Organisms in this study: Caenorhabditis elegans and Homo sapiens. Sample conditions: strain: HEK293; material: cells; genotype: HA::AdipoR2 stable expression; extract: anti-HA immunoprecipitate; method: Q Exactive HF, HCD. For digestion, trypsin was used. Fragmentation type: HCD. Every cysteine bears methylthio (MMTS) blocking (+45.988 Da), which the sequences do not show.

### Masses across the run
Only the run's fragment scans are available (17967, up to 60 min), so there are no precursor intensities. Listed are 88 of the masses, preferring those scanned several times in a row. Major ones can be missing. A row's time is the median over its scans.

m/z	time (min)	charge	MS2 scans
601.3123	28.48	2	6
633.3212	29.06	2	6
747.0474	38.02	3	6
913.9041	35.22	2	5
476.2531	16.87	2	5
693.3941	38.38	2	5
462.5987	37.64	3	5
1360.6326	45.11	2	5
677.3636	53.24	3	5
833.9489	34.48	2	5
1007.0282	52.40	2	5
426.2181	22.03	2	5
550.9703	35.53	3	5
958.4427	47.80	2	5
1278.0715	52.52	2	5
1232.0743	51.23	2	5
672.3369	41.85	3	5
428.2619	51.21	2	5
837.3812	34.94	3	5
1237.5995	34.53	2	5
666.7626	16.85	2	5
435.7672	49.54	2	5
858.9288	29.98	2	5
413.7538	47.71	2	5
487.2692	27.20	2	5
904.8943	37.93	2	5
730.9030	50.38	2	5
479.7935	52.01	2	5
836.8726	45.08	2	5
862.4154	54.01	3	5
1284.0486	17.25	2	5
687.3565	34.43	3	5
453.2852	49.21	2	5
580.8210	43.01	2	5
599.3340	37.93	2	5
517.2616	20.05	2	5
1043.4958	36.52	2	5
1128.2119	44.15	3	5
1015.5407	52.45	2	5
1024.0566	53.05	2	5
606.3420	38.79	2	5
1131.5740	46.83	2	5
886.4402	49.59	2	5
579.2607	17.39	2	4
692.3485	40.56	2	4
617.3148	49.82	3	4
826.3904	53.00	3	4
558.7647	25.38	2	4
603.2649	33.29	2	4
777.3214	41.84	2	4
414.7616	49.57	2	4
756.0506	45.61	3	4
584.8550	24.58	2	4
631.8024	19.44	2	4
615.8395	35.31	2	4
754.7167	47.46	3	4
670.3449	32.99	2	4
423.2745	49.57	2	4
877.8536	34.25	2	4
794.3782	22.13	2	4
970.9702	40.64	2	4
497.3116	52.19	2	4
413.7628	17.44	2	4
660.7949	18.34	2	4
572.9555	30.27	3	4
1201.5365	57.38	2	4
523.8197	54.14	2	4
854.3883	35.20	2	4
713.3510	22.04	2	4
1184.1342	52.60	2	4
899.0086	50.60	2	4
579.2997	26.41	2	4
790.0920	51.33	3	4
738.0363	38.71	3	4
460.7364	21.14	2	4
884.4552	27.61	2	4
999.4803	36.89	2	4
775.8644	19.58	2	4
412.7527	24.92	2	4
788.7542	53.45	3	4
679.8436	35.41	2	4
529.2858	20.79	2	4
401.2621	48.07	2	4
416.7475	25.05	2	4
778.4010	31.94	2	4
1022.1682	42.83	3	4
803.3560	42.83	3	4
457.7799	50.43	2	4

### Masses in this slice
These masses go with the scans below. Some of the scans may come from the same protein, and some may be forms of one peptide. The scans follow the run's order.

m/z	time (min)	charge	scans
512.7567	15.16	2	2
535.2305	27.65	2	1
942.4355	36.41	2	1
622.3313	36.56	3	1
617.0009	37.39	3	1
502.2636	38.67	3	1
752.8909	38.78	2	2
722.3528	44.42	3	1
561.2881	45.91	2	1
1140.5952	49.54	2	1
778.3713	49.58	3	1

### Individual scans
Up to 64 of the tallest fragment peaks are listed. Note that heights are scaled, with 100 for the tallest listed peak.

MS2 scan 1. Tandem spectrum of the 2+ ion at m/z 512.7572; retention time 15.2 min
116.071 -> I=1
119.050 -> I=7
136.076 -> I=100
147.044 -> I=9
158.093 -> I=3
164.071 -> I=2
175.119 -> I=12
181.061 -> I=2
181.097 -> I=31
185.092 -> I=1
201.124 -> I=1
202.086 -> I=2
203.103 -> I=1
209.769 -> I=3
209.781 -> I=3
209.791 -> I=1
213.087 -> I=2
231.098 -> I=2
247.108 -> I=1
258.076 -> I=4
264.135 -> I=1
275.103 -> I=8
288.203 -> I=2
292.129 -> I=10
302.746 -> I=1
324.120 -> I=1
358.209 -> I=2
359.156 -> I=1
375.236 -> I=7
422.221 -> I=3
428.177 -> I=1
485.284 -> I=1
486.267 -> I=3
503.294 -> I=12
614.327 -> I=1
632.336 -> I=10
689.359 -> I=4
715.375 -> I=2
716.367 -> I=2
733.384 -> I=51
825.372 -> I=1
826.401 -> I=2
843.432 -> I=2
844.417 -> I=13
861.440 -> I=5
Best hit: YQTEQSLR
Confidence: very strong
Annotated peaks:
116.071 -> I=1 <unassigned>
119.050 -> I=7 <unassigned>
136.076 -> I=100 <immonium Y>
147.044 -> I=9 <unassigned>
158.093 -> I=3 <y1-17>
164.071 -> I=2 <unassigned>
175.119 -> I=12 <y1>
181.061 -> I=2 <unassigned>
181.097 -> I=31 <unassigned>
185.092 -> I=1 <unassigned>
201.124 -> I=1 <int(SL)>
202.086 -> I=2 <unassigned>
203.103 -> I=1 <int(TE-28)>
209.769 -> I=3 <unassigned>
209.781 -> I=3 <unassigned>
209.791 -> I=1 <unassigned>
213.087 -> I=2 <int(TE-18)>
231.098 -> I=2 <int(TE)>
247.108 -> I=1 <unassigned>
258.076 -> I=4 <unassigned>
264.135 -> I=1 <a2>
275.103 -> I=8 <b2-17>
288.203 -> I=2 <y2>
292.129 -> I=10 <b2>
302.746 -> I=1 <unassigned>
324.120 -> I=1 <unassigned>
358.209 -> I=2 <y3-17>
359.156 -> I=1 <int(QTE)>
375.236 -> I=7 <y3>
422.221 -> I=3 <y7-18^2>
428.177 -> I=1 <unassigned>
485.284 -> I=1 <y4-18>
486.267 -> I=3 <y4-17>
503.294 -> I=12 <y4>
614.327 -> I=1 <y5-18>
632.336 -> I=10 <y5>
689.359 -> I=4 <unassigned>
715.375 -> I=2 <y6-18>
716.367 -> I=2 <unassigned>
733.384 -> I=51 <y6>
825.372 -> I=1 <unassigned>
826.401 -> I=2 <unassigned>
843.432 -> I=2 <y7-18>
844.417 -> I=13 <y7-17>
861.440 -> I=5 <y7>

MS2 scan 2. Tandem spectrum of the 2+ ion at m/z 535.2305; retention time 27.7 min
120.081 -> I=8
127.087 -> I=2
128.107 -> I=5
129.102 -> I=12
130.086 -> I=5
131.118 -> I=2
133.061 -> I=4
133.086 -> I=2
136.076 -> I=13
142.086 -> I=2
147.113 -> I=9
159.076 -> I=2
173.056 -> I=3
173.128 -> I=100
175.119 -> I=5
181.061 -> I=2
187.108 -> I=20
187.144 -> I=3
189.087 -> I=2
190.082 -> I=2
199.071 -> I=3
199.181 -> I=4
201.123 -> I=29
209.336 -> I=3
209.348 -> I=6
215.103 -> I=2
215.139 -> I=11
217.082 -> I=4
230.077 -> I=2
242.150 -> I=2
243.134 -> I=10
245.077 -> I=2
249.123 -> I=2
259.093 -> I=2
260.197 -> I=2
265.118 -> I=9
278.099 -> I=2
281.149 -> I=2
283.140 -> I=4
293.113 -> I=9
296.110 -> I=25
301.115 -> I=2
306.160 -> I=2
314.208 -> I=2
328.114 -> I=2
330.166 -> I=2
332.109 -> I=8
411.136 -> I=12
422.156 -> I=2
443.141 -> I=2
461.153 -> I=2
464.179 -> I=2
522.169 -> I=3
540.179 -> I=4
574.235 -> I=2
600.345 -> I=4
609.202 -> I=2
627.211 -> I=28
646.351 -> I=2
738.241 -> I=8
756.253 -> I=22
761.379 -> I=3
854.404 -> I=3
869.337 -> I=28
Best hit: SLLESEDCK
Confidence: very strong
Annotated peaks:
120.081 -> I=8 <unassigned>
127.087 -> I=2 <unassigned>
128.107 -> I=5 <unassigned>
129.102 -> I=12 <y1-18>
130.086 -> I=5 <y1-17>
131.118 -> I=2 <unassigned>
133.061 -> I=4 <unassigned>
133.086 -> I=2 <unassigned>
136.076 -> I=13 <unassigned>
142.086 -> I=2 <unassigned>
147.113 -> I=9 <y1>
159.076 -> I=2 <unassigned>
173.056 -> I=3 <unassigned>
173.128 -> I=100 <a2>
175.119 -> I=5 <unassigned>
181.061 -> I=2 <unassigned>
187.108 -> I=20 <unassigned>
187.144 -> I=3 <unassigned>
189.087 -> I=2 <int(ES-28)>
190.082 -> I=2 <unassigned>
199.071 -> I=3 <int(ES-18)>
199.181 -> I=4 <unassigned>
201.123 -> I=29 <b2>
209.336 -> I=3 <unassigned>
209.348 -> I=6 <unassigned>
215.103 -> I=2 <unassigned>
215.139 -> I=11 <int(LE-28)>
217.082 -> I=4 <int(ES)>
230.077 -> I=2 <unassigned>
242.150 -> I=2 <unassigned>
243.134 -> I=10 <int(LE)>
245.077 -> I=2 <int(ED)>
249.123 -> I=2 <unassigned>
259.093 -> I=2 <unassigned>
260.197 -> I=2 <unassigned>
265.118 -> I=9 <unassigned>
278.099 -> I=2 <y2-18>
281.149 -> I=2 <unassigned>
283.140 -> I=4 <unassigned>
293.113 -> I=9 <unassigned>
296.110 -> I=25 <y2>
301.115 -> I=2 <unassigned>
306.160 -> I=2 <unassigned>
314.208 -> I=2 <b3>
328.114 -> I=2 <unassigned>
330.166 -> I=2 <int(LES)>
332.109 -> I=8 <int(SED)>
411.136 -> I=12 <y3>
422.156 -> I=2 <unassigned>
443.141 -> I=2 <unassigned>
461.153 -> I=2 <int(ESED)>
464.179 -> I=2 <unassigned>
522.169 -> I=3 <y4-18>
540.179 -> I=4 <y4>
574.235 -> I=2 <unassigned>
600.345 -> I=4 <unassigned>
609.202 -> I=2 <y5-18>
627.211 -> I=28 <y5>
646.351 -> I=2 <unassigned>
738.241 -> I=8 <y6-18>
756.253 -> I=22 <y6>
761.379 -> I=3 <unassigned>
854.404 -> I=3 <unassigned>
869.337 -> I=28 <y7>

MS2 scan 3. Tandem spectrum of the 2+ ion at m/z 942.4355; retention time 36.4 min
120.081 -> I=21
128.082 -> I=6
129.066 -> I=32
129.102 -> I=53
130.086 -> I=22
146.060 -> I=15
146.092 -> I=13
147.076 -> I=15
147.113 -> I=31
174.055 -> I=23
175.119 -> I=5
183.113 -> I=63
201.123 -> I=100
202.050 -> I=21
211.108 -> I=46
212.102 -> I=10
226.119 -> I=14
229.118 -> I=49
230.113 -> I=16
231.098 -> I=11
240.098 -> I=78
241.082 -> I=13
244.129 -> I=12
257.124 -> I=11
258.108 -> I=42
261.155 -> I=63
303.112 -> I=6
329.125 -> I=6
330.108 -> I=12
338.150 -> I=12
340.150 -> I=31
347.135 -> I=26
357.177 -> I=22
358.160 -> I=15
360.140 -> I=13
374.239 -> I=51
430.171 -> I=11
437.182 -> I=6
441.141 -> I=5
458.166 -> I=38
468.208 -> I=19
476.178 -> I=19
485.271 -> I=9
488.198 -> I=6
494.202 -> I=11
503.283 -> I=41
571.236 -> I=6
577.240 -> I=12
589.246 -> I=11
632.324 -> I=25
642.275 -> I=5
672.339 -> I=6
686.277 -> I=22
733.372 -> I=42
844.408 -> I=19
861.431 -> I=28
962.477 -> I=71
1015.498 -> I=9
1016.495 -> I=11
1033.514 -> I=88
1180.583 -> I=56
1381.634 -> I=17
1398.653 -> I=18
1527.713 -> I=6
Best hit: EVEQW[Dioxidation]FATQTEELNK
Confidence: strong
Annotated peaks:
120.081 -> I=21 <immonium F>
128.082 -> I=6 <unassigned>
129.066 -> I=32 <unassigned>
129.102 -> I=53 <y1-18>
130.086 -> I=22 <y1-17>
146.060 -> I=15 <unassigned>
146.092 -> I=13 <unassigned>
147.076 -> I=15 <unassigned>
147.113 -> I=31 <y1>
174.055 -> I=23 <unassigned>
175.119 -> I=5 <unassigned>
183.113 -> I=63 <unassigned>
201.123 -> I=100 <a2>
202.050 -> I=21 <unassigned>
211.108 -> I=46 <b2-18>
212.102 -> I=10 <int(TQ-18)>
226.119 -> I=14 <unassigned>
229.118 -> I=49 <b2>
230.113 -> I=16 <int(TQ)>
231.098 -> I=11 <int(TE)>
240.098 -> I=78 <int(EQ-18)>
241.082 -> I=13 <unassigned>
244.129 -> I=12 <y2-17>
257.124 -> I=11 <unassigned>
258.108 -> I=42 <int(EQ)>
261.155 -> I=63 <y2>
303.112 -> I=6 <unassigned>
329.125 -> I=6 <unassigned>
330.108 -> I=12 <unassigned>
338.150 -> I=12 <unassigned>
340.150 -> I=31 <b3-18>
347.135 -> I=26 <int(QW[Dioxidation])>
357.177 -> I=22 <int(VEQ)>
358.160 -> I=15 <b3>
360.140 -> I=13 <int(TEE)>
374.239 -> I=51 <y3>
430.171 -> I=11 <unassigned>
437.182 -> I=6 <int(W[Dioxidation]FA)>
441.141 -> I=5 <unassigned>
458.166 -> I=38 <int(EQW[Dioxidation]-18)>
468.208 -> I=19 <b4-18>
476.178 -> I=19 <int(EQW[Dioxidation])>
485.271 -> I=9 <y4-18>
488.198 -> I=6 <int(QTEE)>
494.202 -> I=11 <int(QW[Dioxidation]F)>
503.283 -> I=41 <y4>
571.236 -> I=6 <unassigned>
577.240 -> I=12 <unassigned>
589.246 -> I=11 <unassigned>
632.324 -> I=25 <y5>
642.275 -> I=5 <unassigned>
672.339 -> I=6 <unassigned>
686.277 -> I=22 <b5-18>
733.372 -> I=42 <y6>
844.408 -> I=19 <y7-17>
861.431 -> I=28 <y7>
962.477 -> I=71 <y8>
1015.498 -> I=9 <y9-18>
1016.495 -> I=11 <y9-17>
1033.514 -> I=88 <y9>
1180.583 -> I=56 <y10>
1381.634 -> I=17 <y11-17>
1398.653 -> I=18 <y11>
1527.713 -> I=6 <unassigned>

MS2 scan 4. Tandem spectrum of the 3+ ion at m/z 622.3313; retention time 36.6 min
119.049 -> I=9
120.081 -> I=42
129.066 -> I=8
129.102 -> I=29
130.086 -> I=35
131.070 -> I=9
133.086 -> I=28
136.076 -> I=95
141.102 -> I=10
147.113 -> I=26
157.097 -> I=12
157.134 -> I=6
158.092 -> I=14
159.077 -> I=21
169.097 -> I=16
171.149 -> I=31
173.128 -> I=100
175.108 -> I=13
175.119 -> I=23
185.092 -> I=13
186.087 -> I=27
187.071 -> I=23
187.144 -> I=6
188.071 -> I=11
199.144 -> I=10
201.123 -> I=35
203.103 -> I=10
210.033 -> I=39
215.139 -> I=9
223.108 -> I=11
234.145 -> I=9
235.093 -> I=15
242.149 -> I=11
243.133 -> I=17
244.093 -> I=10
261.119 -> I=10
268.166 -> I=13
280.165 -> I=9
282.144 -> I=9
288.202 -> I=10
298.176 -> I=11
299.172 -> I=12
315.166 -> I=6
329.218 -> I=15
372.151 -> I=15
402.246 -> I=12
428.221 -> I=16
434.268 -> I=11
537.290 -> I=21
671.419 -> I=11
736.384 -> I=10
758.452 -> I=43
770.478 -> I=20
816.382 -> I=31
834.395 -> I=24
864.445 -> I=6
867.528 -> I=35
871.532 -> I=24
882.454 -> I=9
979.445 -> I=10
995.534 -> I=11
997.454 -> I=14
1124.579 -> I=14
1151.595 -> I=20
Best hit: TVNALEIELQAQH[Oxidation]NLR
Confidence: moderate
Annotated peaks:
119.049 -> I=9 <unassigned>
120.081 -> I=42 <unassigned>
129.066 -> I=8 <unassigned>
129.102 -> I=29 <unassigned>
130.086 -> I=35 <unassigned>
131.070 -> I=9 <unassigned>
133.086 -> I=28 <unassigned>
136.076 -> I=95 <unassigned>
141.102 -> I=10 <unassigned>
147.113 -> I=26 <unassigned>
157.097 -> I=12 <unassigned>
157.134 -> I=6 <unassigned>
158.092 -> I=14 <y1-17>
159.077 -> I=21 <unassigned>
169.097 -> I=16 <unassigned>
171.149 -> I=31 <unassigned>
173.128 -> I=100 <a2>
175.108 -> I=13 <unassigned>
175.119 -> I=23 <y1>
185.092 -> I=13 <unassigned>
186.087 -> I=27 <unassigned>
187.071 -> I=23 <unassigned>
187.144 -> I=6 <unassigned>
188.071 -> I=11 <unassigned>
199.144 -> I=10 <unassigned>
201.123 -> I=35 <b2>
203.103 -> I=10 <unassigned>
210.033 -> I=39 <unassigned>
215.139 -> I=9 <unassigned>
223.108 -> I=11 <unassigned>
234.145 -> I=9 <unassigned>
235.093 -> I=15 <unassigned>
242.149 -> I=11 <unassigned>
243.133 -> I=17 <unassigned>
244.093 -> I=10 <unassigned>
261.119 -> I=10 <unassigned>
268.166 -> I=13 <unassigned>
280.165 -> I=9 <unassigned>
282.144 -> I=9 <unassigned>
288.202 -> I=10 <y2>
298.176 -> I=11 <unassigned>
299.172 -> I=12 <unassigned>
315.166 -> I=6 <b3>
329.218 -> I=15 <unassigned>
372.151 -> I=15 <unassigned>
402.246 -> I=12 <y3>
428.221 -> I=16 <unassigned>
434.268 -> I=11 <unassigned>
537.290 -> I=21 <y4-18>
671.419 -> I=11 <unassigned>
736.384 -> I=10 <unassigned>
758.452 -> I=43 <unassigned>
770.478 -> I=20 <unassigned>
816.382 -> I=31 <unassigned>
834.395 -> I=24 <unassigned>
864.445 -> I=6 <unassigned>
867.528 -> I=35 <unassigned>
871.532 -> I=24 <unassigned>
882.454 -> I=9 <y7>
979.445 -> I=10 <unassigned>
995.534 -> I=11 <y8>
997.454 -> I=14 <unassigned>
1124.579 -> I=14 <y9>
1151.595 -> I=20 <unassigned>

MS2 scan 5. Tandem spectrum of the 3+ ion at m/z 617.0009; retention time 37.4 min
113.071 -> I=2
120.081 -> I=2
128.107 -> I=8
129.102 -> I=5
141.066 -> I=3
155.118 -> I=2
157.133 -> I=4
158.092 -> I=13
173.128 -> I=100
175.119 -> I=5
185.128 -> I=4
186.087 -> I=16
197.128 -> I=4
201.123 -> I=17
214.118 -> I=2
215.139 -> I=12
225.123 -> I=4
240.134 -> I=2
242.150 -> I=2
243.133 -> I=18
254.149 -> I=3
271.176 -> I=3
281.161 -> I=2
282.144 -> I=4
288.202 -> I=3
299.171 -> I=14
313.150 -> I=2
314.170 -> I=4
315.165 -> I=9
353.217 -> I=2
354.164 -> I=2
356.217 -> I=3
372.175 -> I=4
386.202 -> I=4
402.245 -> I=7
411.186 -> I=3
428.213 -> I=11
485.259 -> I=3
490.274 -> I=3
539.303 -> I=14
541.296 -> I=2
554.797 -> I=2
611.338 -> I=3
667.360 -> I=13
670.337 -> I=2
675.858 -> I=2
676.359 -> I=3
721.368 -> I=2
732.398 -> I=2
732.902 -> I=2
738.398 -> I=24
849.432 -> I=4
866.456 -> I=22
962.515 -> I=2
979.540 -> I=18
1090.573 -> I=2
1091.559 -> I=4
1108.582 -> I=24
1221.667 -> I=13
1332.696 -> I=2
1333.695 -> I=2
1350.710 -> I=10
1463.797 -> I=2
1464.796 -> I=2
Best hit: TVNALEIELQAQHNLR
Confidence: very strong
Annotated peaks:
113.071 -> I=2 <unassigned>
120.081 -> I=2 <unassigned>
128.107 -> I=8 <unassigned>
129.102 -> I=5 <unassigned>
141.066 -> I=3 <unassigned>
155.118 -> I=2 <unassigned>
157.133 -> I=4 <int(AL-28)>
158.092 -> I=13 <y1-17>
173.128 -> I=100 <a2>
175.119 -> I=5 <y1>
185.128 -> I=4 <int(AL)>
186.087 -> I=16 <int(NA)>
197.128 -> I=4 <unassigned>
201.123 -> I=17 <b2>
214.118 -> I=2 <int(VN)>
215.139 -> I=12 <int(LE-28)>
225.123 -> I=4 <int(LE-18)>
240.134 -> I=2 <unassigned>
242.150 -> I=2 <int(LQ)>
243.133 -> I=18 <int(LE)>
254.149 -> I=3 <unassigned>
271.176 -> I=3 <y2-17>
281.161 -> I=2 <unassigned>
282.144 -> I=4 <unassigned>
288.202 -> I=3 <y2>
299.171 -> I=14 <int(NAL)>
313.150 -> I=2 <unassigned>
314.170 -> I=4 <int(ALE)>
315.165 -> I=9 <b3>
353.217 -> I=2 <unassigned>
354.164 -> I=2 <int(EIE-18)>
356.217 -> I=3 <int(LEI)>
372.175 -> I=4 <int(EIE)>
386.202 -> I=4 <b4>
402.245 -> I=7 <y3>
411.186 -> I=3 <unassigned>
428.213 -> I=11 <int(NALE)>
485.259 -> I=3 <int(LEIE)>
490.274 -> I=3 <y8^2>
539.303 -> I=14 <y4>
541.296 -> I=2 <unassigned>
554.797 -> I=2 <y9^2>
611.338 -> I=3 <y10^2>
667.360 -> I=13 <y5>
670.337 -> I=2 <unassigned>
675.858 -> I=2 <y11^2>
676.359 -> I=3 <y11^2 M+1>
721.368 -> I=2 <y6-17>
732.398 -> I=2 <y12^2>
732.902 -> I=2 <y12^2 M+1>
738.398 -> I=24 <y6>
849.432 -> I=4 <y7-17>
866.456 -> I=22 <y7>
962.515 -> I=2 <y8-17>
979.540 -> I=18 <y8>
1090.573 -> I=2 <y9-18>
1091.559 -> I=4 <y9-17>
1108.582 -> I=24 <y9>
1221.667 -> I=13 <y10>
1332.696 -> I=2 <y11-18>
1333.695 -> I=2 <y11-18 M+1>
1350.710 -> I=10 <y11>
1463.797 -> I=2 <y12>
1464.796 -> I=2 <y12 M+1>

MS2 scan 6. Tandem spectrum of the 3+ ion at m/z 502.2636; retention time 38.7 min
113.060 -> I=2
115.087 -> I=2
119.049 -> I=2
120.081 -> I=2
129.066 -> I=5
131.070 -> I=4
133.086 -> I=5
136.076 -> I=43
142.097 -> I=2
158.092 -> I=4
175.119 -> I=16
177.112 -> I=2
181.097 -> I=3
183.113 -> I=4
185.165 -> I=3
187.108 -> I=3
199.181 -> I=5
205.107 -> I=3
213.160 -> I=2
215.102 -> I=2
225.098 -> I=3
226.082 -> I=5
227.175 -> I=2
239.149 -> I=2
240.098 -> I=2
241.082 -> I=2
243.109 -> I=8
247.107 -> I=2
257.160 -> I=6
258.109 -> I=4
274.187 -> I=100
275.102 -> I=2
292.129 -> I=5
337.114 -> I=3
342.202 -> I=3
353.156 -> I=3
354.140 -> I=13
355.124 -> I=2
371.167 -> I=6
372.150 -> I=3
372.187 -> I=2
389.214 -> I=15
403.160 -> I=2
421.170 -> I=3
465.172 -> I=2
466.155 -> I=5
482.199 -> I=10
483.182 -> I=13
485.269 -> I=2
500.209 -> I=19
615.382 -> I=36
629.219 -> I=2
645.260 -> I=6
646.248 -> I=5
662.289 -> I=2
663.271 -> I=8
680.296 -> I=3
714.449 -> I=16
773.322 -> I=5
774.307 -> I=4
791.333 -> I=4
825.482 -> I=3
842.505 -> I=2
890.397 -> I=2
Best hit: QNQEYQVLLDVR
Confidence: very strong
Annotated peaks:
113.060 -> I=2 <unassigned>
115.087 -> I=2 <unassigned>
119.049 -> I=2 <unassigned>
120.081 -> I=2 <unassigned>
129.066 -> I=5 <unassigned>
131.070 -> I=4 <unassigned>
133.086 -> I=5 <unassigned>
136.076 -> I=43 <immonium Y>
142.097 -> I=2 <unassigned>
158.092 -> I=4 <y1-17>
175.119 -> I=16 <y1>
177.112 -> I=2 <unassigned>
181.097 -> I=3 <unassigned>
183.113 -> I=4 <unassigned>
185.165 -> I=3 <int(VL-28)>
187.108 -> I=3 <int(DV-28)>
199.181 -> I=5 <int(LL-28)>
205.107 -> I=3 <unassigned>
213.160 -> I=2 <int(VL)>
215.102 -> I=2 <int(DV)>
225.098 -> I=3 <b2-18>
226.082 -> I=5 <b2-17>
227.175 -> I=2 <int(LL)>
239.149 -> I=2 <unassigned>
240.098 -> I=2 <int(QE-18)>
241.082 -> I=2 <unassigned>
243.109 -> I=8 <b2>
247.107 -> I=2 <unassigned>
257.160 -> I=6 <y2-17>
258.109 -> I=4 <int(QE)>
274.187 -> I=100 <y2>
275.102 -> I=2 <unassigned>
292.129 -> I=5 <int(YQ)>
337.114 -> I=3 <unassigned>
342.202 -> I=3 <int(LLD)>
353.156 -> I=3 <b3-18>
354.140 -> I=13 <b3-17>
355.124 -> I=2 <unassigned>
371.167 -> I=6 <b3>
372.150 -> I=3 <int(NQE)>
372.187 -> I=2 <y3-17>
389.214 -> I=15 <y3>
403.160 -> I=2 <int(QEY-18)>
421.170 -> I=3 <int(QEY)>
465.172 -> I=2 <unassigned>
466.155 -> I=5 <unassigned>
482.199 -> I=10 <b4-18>
483.182 -> I=13 <b4-17>
485.269 -> I=2 <y4-17>
500.209 -> I=19 <b4>
615.382 -> I=36 <y5>
629.219 -> I=2 <unassigned>
645.260 -> I=6 <b5-18>
646.248 -> I=5 <b5-17>
662.289 -> I=2 <unassigned>
663.271 -> I=8 <b5>
680.296 -> I=3 <unassigned>
714.449 -> I=16 <y6>
773.322 -> I=5 <b6-18>
774.307 -> I=4 <b6-17>
791.333 -> I=4 <b6>
825.482 -> I=3 <y7-17>
842.505 -> I=2 <y7>
890.397 -> I=2 <b7>

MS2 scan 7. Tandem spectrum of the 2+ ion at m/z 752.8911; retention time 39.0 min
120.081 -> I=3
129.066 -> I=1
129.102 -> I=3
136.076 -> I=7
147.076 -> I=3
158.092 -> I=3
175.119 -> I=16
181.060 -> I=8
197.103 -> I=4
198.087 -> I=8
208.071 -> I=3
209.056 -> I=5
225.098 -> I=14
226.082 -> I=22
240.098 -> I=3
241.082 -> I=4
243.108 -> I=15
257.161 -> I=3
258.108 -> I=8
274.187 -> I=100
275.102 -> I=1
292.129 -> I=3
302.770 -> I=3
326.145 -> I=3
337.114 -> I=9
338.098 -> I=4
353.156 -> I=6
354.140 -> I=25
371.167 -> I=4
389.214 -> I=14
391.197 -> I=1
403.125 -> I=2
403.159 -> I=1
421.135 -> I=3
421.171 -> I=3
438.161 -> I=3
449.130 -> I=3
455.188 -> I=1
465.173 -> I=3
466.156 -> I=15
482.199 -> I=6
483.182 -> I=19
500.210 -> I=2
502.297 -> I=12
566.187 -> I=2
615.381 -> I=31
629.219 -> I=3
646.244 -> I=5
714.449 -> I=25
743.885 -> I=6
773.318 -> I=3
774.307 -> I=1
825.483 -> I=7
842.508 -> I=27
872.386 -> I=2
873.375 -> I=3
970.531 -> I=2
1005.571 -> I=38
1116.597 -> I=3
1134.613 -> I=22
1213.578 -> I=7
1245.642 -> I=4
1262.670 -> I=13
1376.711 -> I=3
Same neutral mass as scan 6, in a different charge state and at about the same time. The peaks in common include that scan's b3, b4, y1, y2, y3, y5, y6 and y7.
Best hit: QNQEYQVLLDVR
Confidence: very strong
Annotated peaks:
120.081 -> I=3 <unassigned>
129.066 -> I=1 <unassigned>
129.102 -> I=3 <unassigned>
136.076 -> I=7 <immonium Y>
147.076 -> I=3 <unassigned>
158.092 -> I=3 <y1-17>
175.119 -> I=16 <y1>
181.060 -> I=8 <unassigned>
197.103 -> I=4 <unassigned>
198.087 -> I=8 <unassigned>
208.071 -> I=3 <unassigned>
209.056 -> I=5 <unassigned>
225.098 -> I=14 <b2-18>
226.082 -> I=22 <b2-17>
240.098 -> I=3 <int(QE-18)>
241.082 -> I=4 <unassigned>
243.108 -> I=15 <b2>
257.161 -> I=3 <y2-17>
258.108 -> I=8 <int(QE)>
274.187 -> I=100 <y2>
275.102 -> I=1 <unassigned>
292.129 -> I=3 <int(YQ)>
302.770 -> I=3 <unassigned>
326.145 -> I=3 <unassigned>
337.114 -> I=9 <unassigned>
338.098 -> I=4 <unassigned>
353.156 -> I=6 <b3-18>
354.140 -> I=25 <b3-17>
371.167 -> I=4 <b3>
389.214 -> I=14 <y3>
391.197 -> I=1 <int(YQV)>
403.125 -> I=2 <unassigned>
403.159 -> I=1 <int(QEY-18)>
421.135 -> I=3 <unassigned>
421.171 -> I=3 <int(QEY)>
438.161 -> I=3 <unassigned>
449.130 -> I=3 <unassigned>
455.188 -> I=1 <unassigned>
465.173 -> I=3 <unassigned>
466.156 -> I=15 <unassigned>
482.199 -> I=6 <b4-18>
483.182 -> I=19 <b4-17>
500.210 -> I=2 <b4>
502.297 -> I=12 <y4>
566.187 -> I=2 <unassigned>
615.381 -> I=31 <y5>
629.219 -> I=3 <unassigned>
646.244 -> I=5 <b5-17>
714.449 -> I=25 <y6>
743.885 -> I=6 <prec-18^2>
773.318 -> I=3 <b6-18>
774.307 -> I=1 <b6-17>
825.483 -> I=7 <y7-17>
842.508 -> I=27 <y7>
872.386 -> I=2 <b7-18>
873.375 -> I=3 <b7-17>
970.531 -> I=2 <unassigned>
1005.571 -> I=38 <y8>
1116.597 -> I=3 <y9-18>
1134.613 -> I=22 <y9>
1213.578 -> I=7 <b10-18>
1245.642 -> I=4 <y10-17>
1262.670 -> I=13 <y10>
1376.711 -> I=3 <y11>

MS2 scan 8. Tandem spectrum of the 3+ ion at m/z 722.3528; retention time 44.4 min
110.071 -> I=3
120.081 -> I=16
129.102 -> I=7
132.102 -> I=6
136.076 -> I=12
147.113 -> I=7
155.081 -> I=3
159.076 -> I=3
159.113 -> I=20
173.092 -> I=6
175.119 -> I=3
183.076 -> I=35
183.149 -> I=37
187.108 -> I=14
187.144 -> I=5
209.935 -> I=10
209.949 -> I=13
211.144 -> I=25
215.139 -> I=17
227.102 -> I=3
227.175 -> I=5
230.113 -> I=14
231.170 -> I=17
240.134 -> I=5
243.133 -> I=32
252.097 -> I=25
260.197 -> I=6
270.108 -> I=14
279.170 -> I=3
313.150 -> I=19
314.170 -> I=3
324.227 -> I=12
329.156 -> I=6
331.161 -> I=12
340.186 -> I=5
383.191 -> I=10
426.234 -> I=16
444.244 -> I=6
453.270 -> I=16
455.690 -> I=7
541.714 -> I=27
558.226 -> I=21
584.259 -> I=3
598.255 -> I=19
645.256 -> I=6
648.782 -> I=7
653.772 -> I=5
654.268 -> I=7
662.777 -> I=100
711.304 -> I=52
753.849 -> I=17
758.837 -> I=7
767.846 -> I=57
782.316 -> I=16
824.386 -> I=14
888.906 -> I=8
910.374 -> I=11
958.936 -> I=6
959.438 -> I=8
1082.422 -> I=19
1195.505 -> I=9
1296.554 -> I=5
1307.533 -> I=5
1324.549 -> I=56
Best hit: RGDNDSHQGDLEPILEASVL
Confidence: very strong
Annotated peaks:
110.071 -> I=3 <immonium H>
120.081 -> I=16 <unassigned>
129.102 -> I=7 <unassigned>
132.102 -> I=6 <y1>
136.076 -> I=12 <unassigned>
147.113 -> I=7 <unassigned>
155.081 -> I=3 <unassigned>
159.076 -> I=3 <int(AS)>
159.113 -> I=20 <int(SV-28)>
173.092 -> I=6 <unassigned>
175.119 -> I=3 <unassigned>
183.076 -> I=35 <unassigned>
183.149 -> I=37 <int(PI-28)>
187.108 -> I=14 <int(SV)>
187.144 -> I=5 <unassigned>
209.935 -> I=10 <unassigned>
209.949 -> I=13 <unassigned>
211.144 -> I=25 <int(PI)>
215.139 -> I=17 <int(LE-28)>
227.102 -> I=3 <int(EP)>
227.175 -> I=5 <int(IL)>
230.113 -> I=14 <unassigned>
231.170 -> I=17 <y2>
240.134 -> I=5 <unassigned>
243.133 -> I=32 <int(LE)>
252.097 -> I=25 <unassigned>
260.197 -> I=6 <unassigned>
270.108 -> I=14 <unassigned>
279.170 -> I=3 <unassigned>
313.150 -> I=19 <unassigned>
314.170 -> I=3 <int(LEA)>
324.227 -> I=12 <int(PIL)>
329.156 -> I=6 <b3>
331.161 -> I=12 <unassigned>
340.186 -> I=5 <int(LEP)>
383.191 -> I=10 <unassigned>
426.234 -> I=16 <unassigned>
444.244 -> I=6 <unassigned>
453.270 -> I=16 <int(LEPI)>
455.690 -> I=7 <b8^2>
541.714 -> I=27 <b10^2>
558.226 -> I=21 <b5>
584.259 -> I=3 <unassigned>
598.255 -> I=19 <b11^2>
645.256 -> I=6 <b6>
648.782 -> I=7 <unassigned>
653.772 -> I=5 <b12-18^2>
654.268 -> I=7 <b12-17^2>
662.777 -> I=100 <b12^2>
711.304 -> I=52 <b13^2>
753.849 -> I=17 <unassigned>
758.837 -> I=7 <b14-18^2>
767.846 -> I=57 <b14^2>
782.316 -> I=16 <b7>
824.386 -> I=14 <b15^2>
888.906 -> I=8 <b16^2>
910.374 -> I=11 <b8>
958.936 -> I=6 <b18-18^2>
959.438 -> I=8 <b18-17^2>
1082.422 -> I=19 <b10>
1195.505 -> I=9 <b11>
1296.554 -> I=5 <a12>
1307.533 -> I=5 <b12-17>
1324.549 -> I=56 <b12>

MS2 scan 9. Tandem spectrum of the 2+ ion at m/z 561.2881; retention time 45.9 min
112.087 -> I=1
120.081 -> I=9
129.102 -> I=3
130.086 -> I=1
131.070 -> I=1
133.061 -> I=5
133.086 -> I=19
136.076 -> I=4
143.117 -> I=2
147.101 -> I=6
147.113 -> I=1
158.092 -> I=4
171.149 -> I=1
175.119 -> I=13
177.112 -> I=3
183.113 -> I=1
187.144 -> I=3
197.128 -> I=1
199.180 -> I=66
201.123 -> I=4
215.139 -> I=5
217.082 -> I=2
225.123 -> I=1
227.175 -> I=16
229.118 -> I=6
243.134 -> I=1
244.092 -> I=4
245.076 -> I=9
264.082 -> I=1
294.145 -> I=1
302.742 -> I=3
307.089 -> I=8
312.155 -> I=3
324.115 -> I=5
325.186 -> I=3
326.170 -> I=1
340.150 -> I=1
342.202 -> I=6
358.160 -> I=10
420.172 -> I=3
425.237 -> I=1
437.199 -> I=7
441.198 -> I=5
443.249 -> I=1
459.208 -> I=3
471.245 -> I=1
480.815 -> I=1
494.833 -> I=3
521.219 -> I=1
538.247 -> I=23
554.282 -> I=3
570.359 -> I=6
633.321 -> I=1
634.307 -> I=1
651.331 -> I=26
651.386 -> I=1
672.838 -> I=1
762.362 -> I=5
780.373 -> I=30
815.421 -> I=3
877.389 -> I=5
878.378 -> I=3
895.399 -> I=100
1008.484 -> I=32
Best hit: ILDELTLCR
Confidence: very strong
Annotated peaks:
112.087 -> I=1 <immonium R-17>
120.081 -> I=9 <unassigned>
129.102 -> I=3 <unassigned>
130.086 -> I=1 <unassigned>
131.070 -> I=1 <unassigned>
133.061 -> I=5 <unassigned>
133.086 -> I=19 <unassigned>
136.076 -> I=4 <unassigned>
143.117 -> I=2 <unassigned>
147.101 -> I=6 <unassigned>
147.113 -> I=1 <unassigned>
158.092 -> I=4 <y1-17>
171.149 -> I=1 <unassigned>
175.119 -> I=13 <y1>
177.112 -> I=3 <unassigned>
183.113 -> I=1 <unassigned>
187.144 -> I=3 <int(LT-28)>
197.128 -> I=1 <int(LT-18)>
199.180 -> I=66 <a2>
201.123 -> I=4 <int(LD-28)>
215.139 -> I=5 <int(LT)>
217.082 -> I=2 <int(DE-28)>
225.123 -> I=1 <int(EL-18)>
227.175 -> I=16 <b2>
229.118 -> I=6 <int(LD)>
243.134 -> I=1 <int(EL)>
244.092 -> I=4 <unassigned>
245.076 -> I=9 <int(DE)>
264.082 -> I=1 <unassigned>
294.145 -> I=1 <unassigned>
302.742 -> I=3 <unassigned>
307.089 -> I=8 <y2-17>
312.155 -> I=3 <unassigned>
324.115 -> I=5 <y2>
325.186 -> I=3 <unassigned>
326.170 -> I=1 <y5^2>
340.150 -> I=1 <int(LDE-18)>
342.202 -> I=6 <b3>
358.160 -> I=10 <int(LDE)>
420.172 -> I=3 <y3-17>
425.237 -> I=1 <unassigned>
437.199 -> I=7 <y3>
441.198 -> I=5 <unassigned>
443.249 -> I=1 <a4>
459.208 -> I=3 <int(DELT)>
471.245 -> I=1 <b4>
480.815 -> I=1 <unassigned>
494.833 -> I=3 <unassigned>
521.219 -> I=1 <y4-17>
538.247 -> I=23 <y4>
554.282 -> I=3 <unassigned>
570.359 -> I=6 <unassigned>
633.321 -> I=1 <y5-18>
634.307 -> I=1 <y5-17>
651.331 -> I=26 <y5>
651.386 -> I=1 <unassigned>
672.838 -> I=1 <unassigned>
762.362 -> I=5 <y6-18>
780.373 -> I=30 <y6>
815.421 -> I=3 <unassigned>
877.389 -> I=5 <y7-18>
878.378 -> I=3 <y7-17>
895.399 -> I=100 <y7>
1008.484 -> I=32 <y8>

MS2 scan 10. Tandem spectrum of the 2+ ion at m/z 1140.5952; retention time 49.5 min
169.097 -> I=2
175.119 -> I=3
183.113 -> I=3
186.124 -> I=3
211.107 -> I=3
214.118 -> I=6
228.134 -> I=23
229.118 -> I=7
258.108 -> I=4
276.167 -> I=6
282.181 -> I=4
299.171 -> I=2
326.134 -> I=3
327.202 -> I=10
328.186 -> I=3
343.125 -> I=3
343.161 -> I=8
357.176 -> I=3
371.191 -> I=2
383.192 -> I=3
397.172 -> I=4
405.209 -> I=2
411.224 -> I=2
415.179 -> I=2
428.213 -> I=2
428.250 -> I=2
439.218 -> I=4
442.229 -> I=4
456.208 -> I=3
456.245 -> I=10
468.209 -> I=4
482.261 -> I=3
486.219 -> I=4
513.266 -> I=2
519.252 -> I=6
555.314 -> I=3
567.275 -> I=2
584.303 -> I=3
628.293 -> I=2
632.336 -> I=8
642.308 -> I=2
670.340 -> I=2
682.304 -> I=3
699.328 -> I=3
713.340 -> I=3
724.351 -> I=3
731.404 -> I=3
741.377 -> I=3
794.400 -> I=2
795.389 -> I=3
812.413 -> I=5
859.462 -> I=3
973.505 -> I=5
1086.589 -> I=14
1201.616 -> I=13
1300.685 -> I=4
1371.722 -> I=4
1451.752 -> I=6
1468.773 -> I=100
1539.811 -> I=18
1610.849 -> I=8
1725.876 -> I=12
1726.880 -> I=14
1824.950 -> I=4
Best hit: LNVEVDAAPAVDLNQVLNETR
Confidence: very strong
Annotated peaks:
169.097 -> I=2 <int(AP)>
175.119 -> I=3 <y1>
183.113 -> I=3 <unassigned>
186.124 -> I=3 <int(NV-28)>
211.107 -> I=3 <b2-17>
214.118 -> I=6 <int(NV)>
228.134 -> I=23 <b2>
229.118 -> I=7 <int(VE)>
258.108 -> I=4 <int(DAA)>
276.167 -> I=6 <y2>
282.181 -> I=4 <unassigned>
299.171 -> I=2 <unassigned>
326.134 -> I=3 <unassigned>
327.202 -> I=10 <b3>
328.186 -> I=3 <int(VEV)>
343.125 -> I=3 <unassigned>
343.161 -> I=8 <int(NVE)>
357.176 -> I=3 <int(LNE)>
371.191 -> I=2 <unassigned>
383.192 -> I=3 <int(PAVD)>
397.172 -> I=4 <unassigned>
405.209 -> I=2 <y3>
411.224 -> I=2 <unassigned>
415.179 -> I=2 <int(EVDA)>
428.213 -> I=2 <unassigned>
428.250 -> I=2 <a4>
439.218 -> I=4 <b4-17>
442.229 -> I=4 <int(NVEV)>
456.208 -> I=3 <unassigned>
456.245 -> I=10 <b4>
468.209 -> I=4 <unassigned>
482.261 -> I=3 <unassigned>
486.219 -> I=4 <unassigned>
513.266 -> I=2 <unassigned>
519.252 -> I=6 <y4>
555.314 -> I=3 <b5>
567.275 -> I=2 <unassigned>
584.303 -> I=3 <unassigned>
628.293 -> I=2 <unassigned>
632.336 -> I=8 <y5>
642.308 -> I=2 <unassigned>
670.340 -> I=2 <b6>
682.304 -> I=3 <unassigned>
699.328 -> I=3 <unassigned>
713.340 -> I=3 <unassigned>
724.351 -> I=3 <b7-17>
731.404 -> I=3 <y6>
741.377 -> I=3 <b7>
794.400 -> I=2 <b8-18>
795.389 -> I=3 <b8-17>
812.413 -> I=5 <b8>
859.462 -> I=3 <y7>
973.505 -> I=5 <y8>
1086.589 -> I=14 <y9>
1201.616 -> I=13 <y10>
1300.685 -> I=4 <y11>
1371.722 -> I=4 <y12>
1451.752 -> I=6 <y13-17>
1468.773 -> I=100 <y13>
1539.811 -> I=18 <y14>
1610.849 -> I=8 <y15>
1725.876 -> I=12 <y16>
1726.880 -> I=14 <y16 M+1>
1824.950 -> I=4 <y17>

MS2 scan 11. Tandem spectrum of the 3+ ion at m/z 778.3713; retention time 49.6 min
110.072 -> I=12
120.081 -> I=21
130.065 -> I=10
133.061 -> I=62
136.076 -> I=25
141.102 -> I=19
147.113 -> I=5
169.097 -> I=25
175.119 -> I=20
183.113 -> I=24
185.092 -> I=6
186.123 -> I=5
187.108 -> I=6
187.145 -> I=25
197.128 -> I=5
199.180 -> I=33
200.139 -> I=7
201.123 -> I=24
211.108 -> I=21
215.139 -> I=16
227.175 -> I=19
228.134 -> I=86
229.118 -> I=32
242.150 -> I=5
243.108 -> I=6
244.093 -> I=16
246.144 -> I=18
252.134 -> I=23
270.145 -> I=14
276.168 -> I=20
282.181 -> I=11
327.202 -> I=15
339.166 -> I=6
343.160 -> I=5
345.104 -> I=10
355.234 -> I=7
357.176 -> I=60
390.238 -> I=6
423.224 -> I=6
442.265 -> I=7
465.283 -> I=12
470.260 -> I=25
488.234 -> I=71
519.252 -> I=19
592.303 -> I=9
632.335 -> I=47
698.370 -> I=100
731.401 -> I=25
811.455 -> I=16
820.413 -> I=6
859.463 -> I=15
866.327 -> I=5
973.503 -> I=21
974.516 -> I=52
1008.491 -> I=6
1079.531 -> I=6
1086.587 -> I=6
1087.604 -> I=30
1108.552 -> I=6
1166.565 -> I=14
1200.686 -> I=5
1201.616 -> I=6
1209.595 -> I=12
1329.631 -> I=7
Compared with scan 10, this peptide measures about 52.92 Da heavier. Shared peaks include that scan's y2, y4, y5, y6, y7, y8, y9 and y10.
Best hit: LNVEVDAAPAVDLNQVLNETR and an iron(III) ion in place of three protons (+52.911 Da), position not fixed by the fragments
Confidence: strong
Annotated peaks:
110.072 -> I=12 <unassigned>
120.081 -> I=21 <unassigned>
130.065 -> I=10 <unassigned>
133.061 -> I=62 <unassigned>
136.076 -> I=25 <unassigned>
141.102 -> I=19 <unassigned>
147.113 -> I=5 <unassigned>
169.097 -> I=25 <unassigned>
175.119 -> I=20 <y1>
183.113 -> I=24 <unassigned>
185.092 -> I=6 <unassigned>
186.123 -> I=5 <unassigned>
187.108 -> I=6 <unassigned>
187.145 -> I=25 <unassigned>
197.128 -> I=5 <unassigned>
199.180 -> I=33 <unassigned>
200.139 -> I=7 <a2>
201.123 -> I=24 <unassigned>
211.108 -> I=21 <b2-17>
215.139 -> I=16 <unassigned>
227.175 -> I=19 <unassigned>
228.134 -> I=86 <b2>
229.118 -> I=32 <unassigned>
242.150 -> I=5 <unassigned>
243.108 -> I=6 <unassigned>
244.093 -> I=16 <unassigned>
246.144 -> I=18 <unassigned>
252.134 -> I=23 <unassigned>
270.145 -> I=14 <unassigned>
276.168 -> I=20 <y2>
282.181 -> I=11 <unassigned>
327.202 -> I=15 <b3>
339.166 -> I=6 <int(LNE-18)>
343.160 -> I=5 <int(NVE)>
345.104 -> I=10 <unassigned>
355.234 -> I=7 <unassigned>
357.176 -> I=60 <int(LNE)>
390.238 -> I=6 <unassigned>
423.224 -> I=6 <unassigned>
442.265 -> I=7 <unassigned>
465.283 -> I=12 <unassigned>
470.260 -> I=25 <unassigned>
488.234 -> I=71 <unassigned>
519.252 -> I=19 <y4>
592.303 -> I=9 <y10-18^2>
632.335 -> I=47 <y5>
698.370 -> I=100 <unassigned>
731.401 -> I=25 <y6>
811.455 -> I=16 <unassigned>
820.413 -> I=6 <unassigned>
859.463 -> I=15 <y7>
866.327 -> I=5 <unassigned>
973.503 -> I=21 <y8>
974.516 -> I=52 <unassigned>
1008.491 -> I=6 <unassigned>
1079.531 -> I=6 <unassigned>
1086.587 -> I=6 <y9>
1087.604 -> I=30 <unassigned>
1108.552 -> I=6 <unassigned>
1166.565 -> I=14 <unassigned>
1200.686 -> I=5 <unassigned>
1201.616 -> I=6 <y10>
1209.595 -> I=12 <unassigned>
1329.631 -> I=7 <unassigned>

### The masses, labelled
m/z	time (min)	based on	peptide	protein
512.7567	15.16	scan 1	YQTEQSLR	KRT33B (or a close relative), a contaminant
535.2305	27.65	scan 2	SLLESEDCK	KRT33B (or a close relative), a contaminant
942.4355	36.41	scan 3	EVEQW[Dioxidation]FATQTEELNK	KRT33B (or a close relative), a contaminant
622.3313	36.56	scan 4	TVNALEIELQAQH[Oxidation]NLR (uncertain)	KRT33B (or a close relative), a contaminant, if the peptide is right
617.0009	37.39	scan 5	TVNALEIELQAQHNLR	KRT33B (or a close relative), a contaminant
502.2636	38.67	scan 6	QNQEYQVLLDVR	KRT33B (or a close relative), a contaminant
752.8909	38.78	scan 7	QNQEYQVLLDVR	KRT33B (or a close relative), a contaminant
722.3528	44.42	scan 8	RGDNDSHQGDLEPILEASVL	ADIPOR2
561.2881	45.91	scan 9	ILDELTLCR	KRT33B (or a close relative), a contaminant
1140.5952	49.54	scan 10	LNVEVDAAPAVDLNQVLNETR	KRT33B (or a close relative), a contaminant
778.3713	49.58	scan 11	LNVEVDAAPAVDLNQVLNETR with an iron(III) ion in place of three protons (+52.911 Da); the site is not settled	KRT33B (or a close relative), a contaminant

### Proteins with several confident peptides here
- Scans 1, 2, 3, 5, 6, 7, 9, 10 and 11: 7 peptides of Keratin, type I cuticular Ha3-II (KRT33B, Q14525), a common contaminant. These scans cover residues 145-152, 165-173, 209-229, 242-256, 278-293, 335-346 and 358-366 of its 404 residues. 6 of the peptides could also come from a close relative. Scan 4 may belong here too.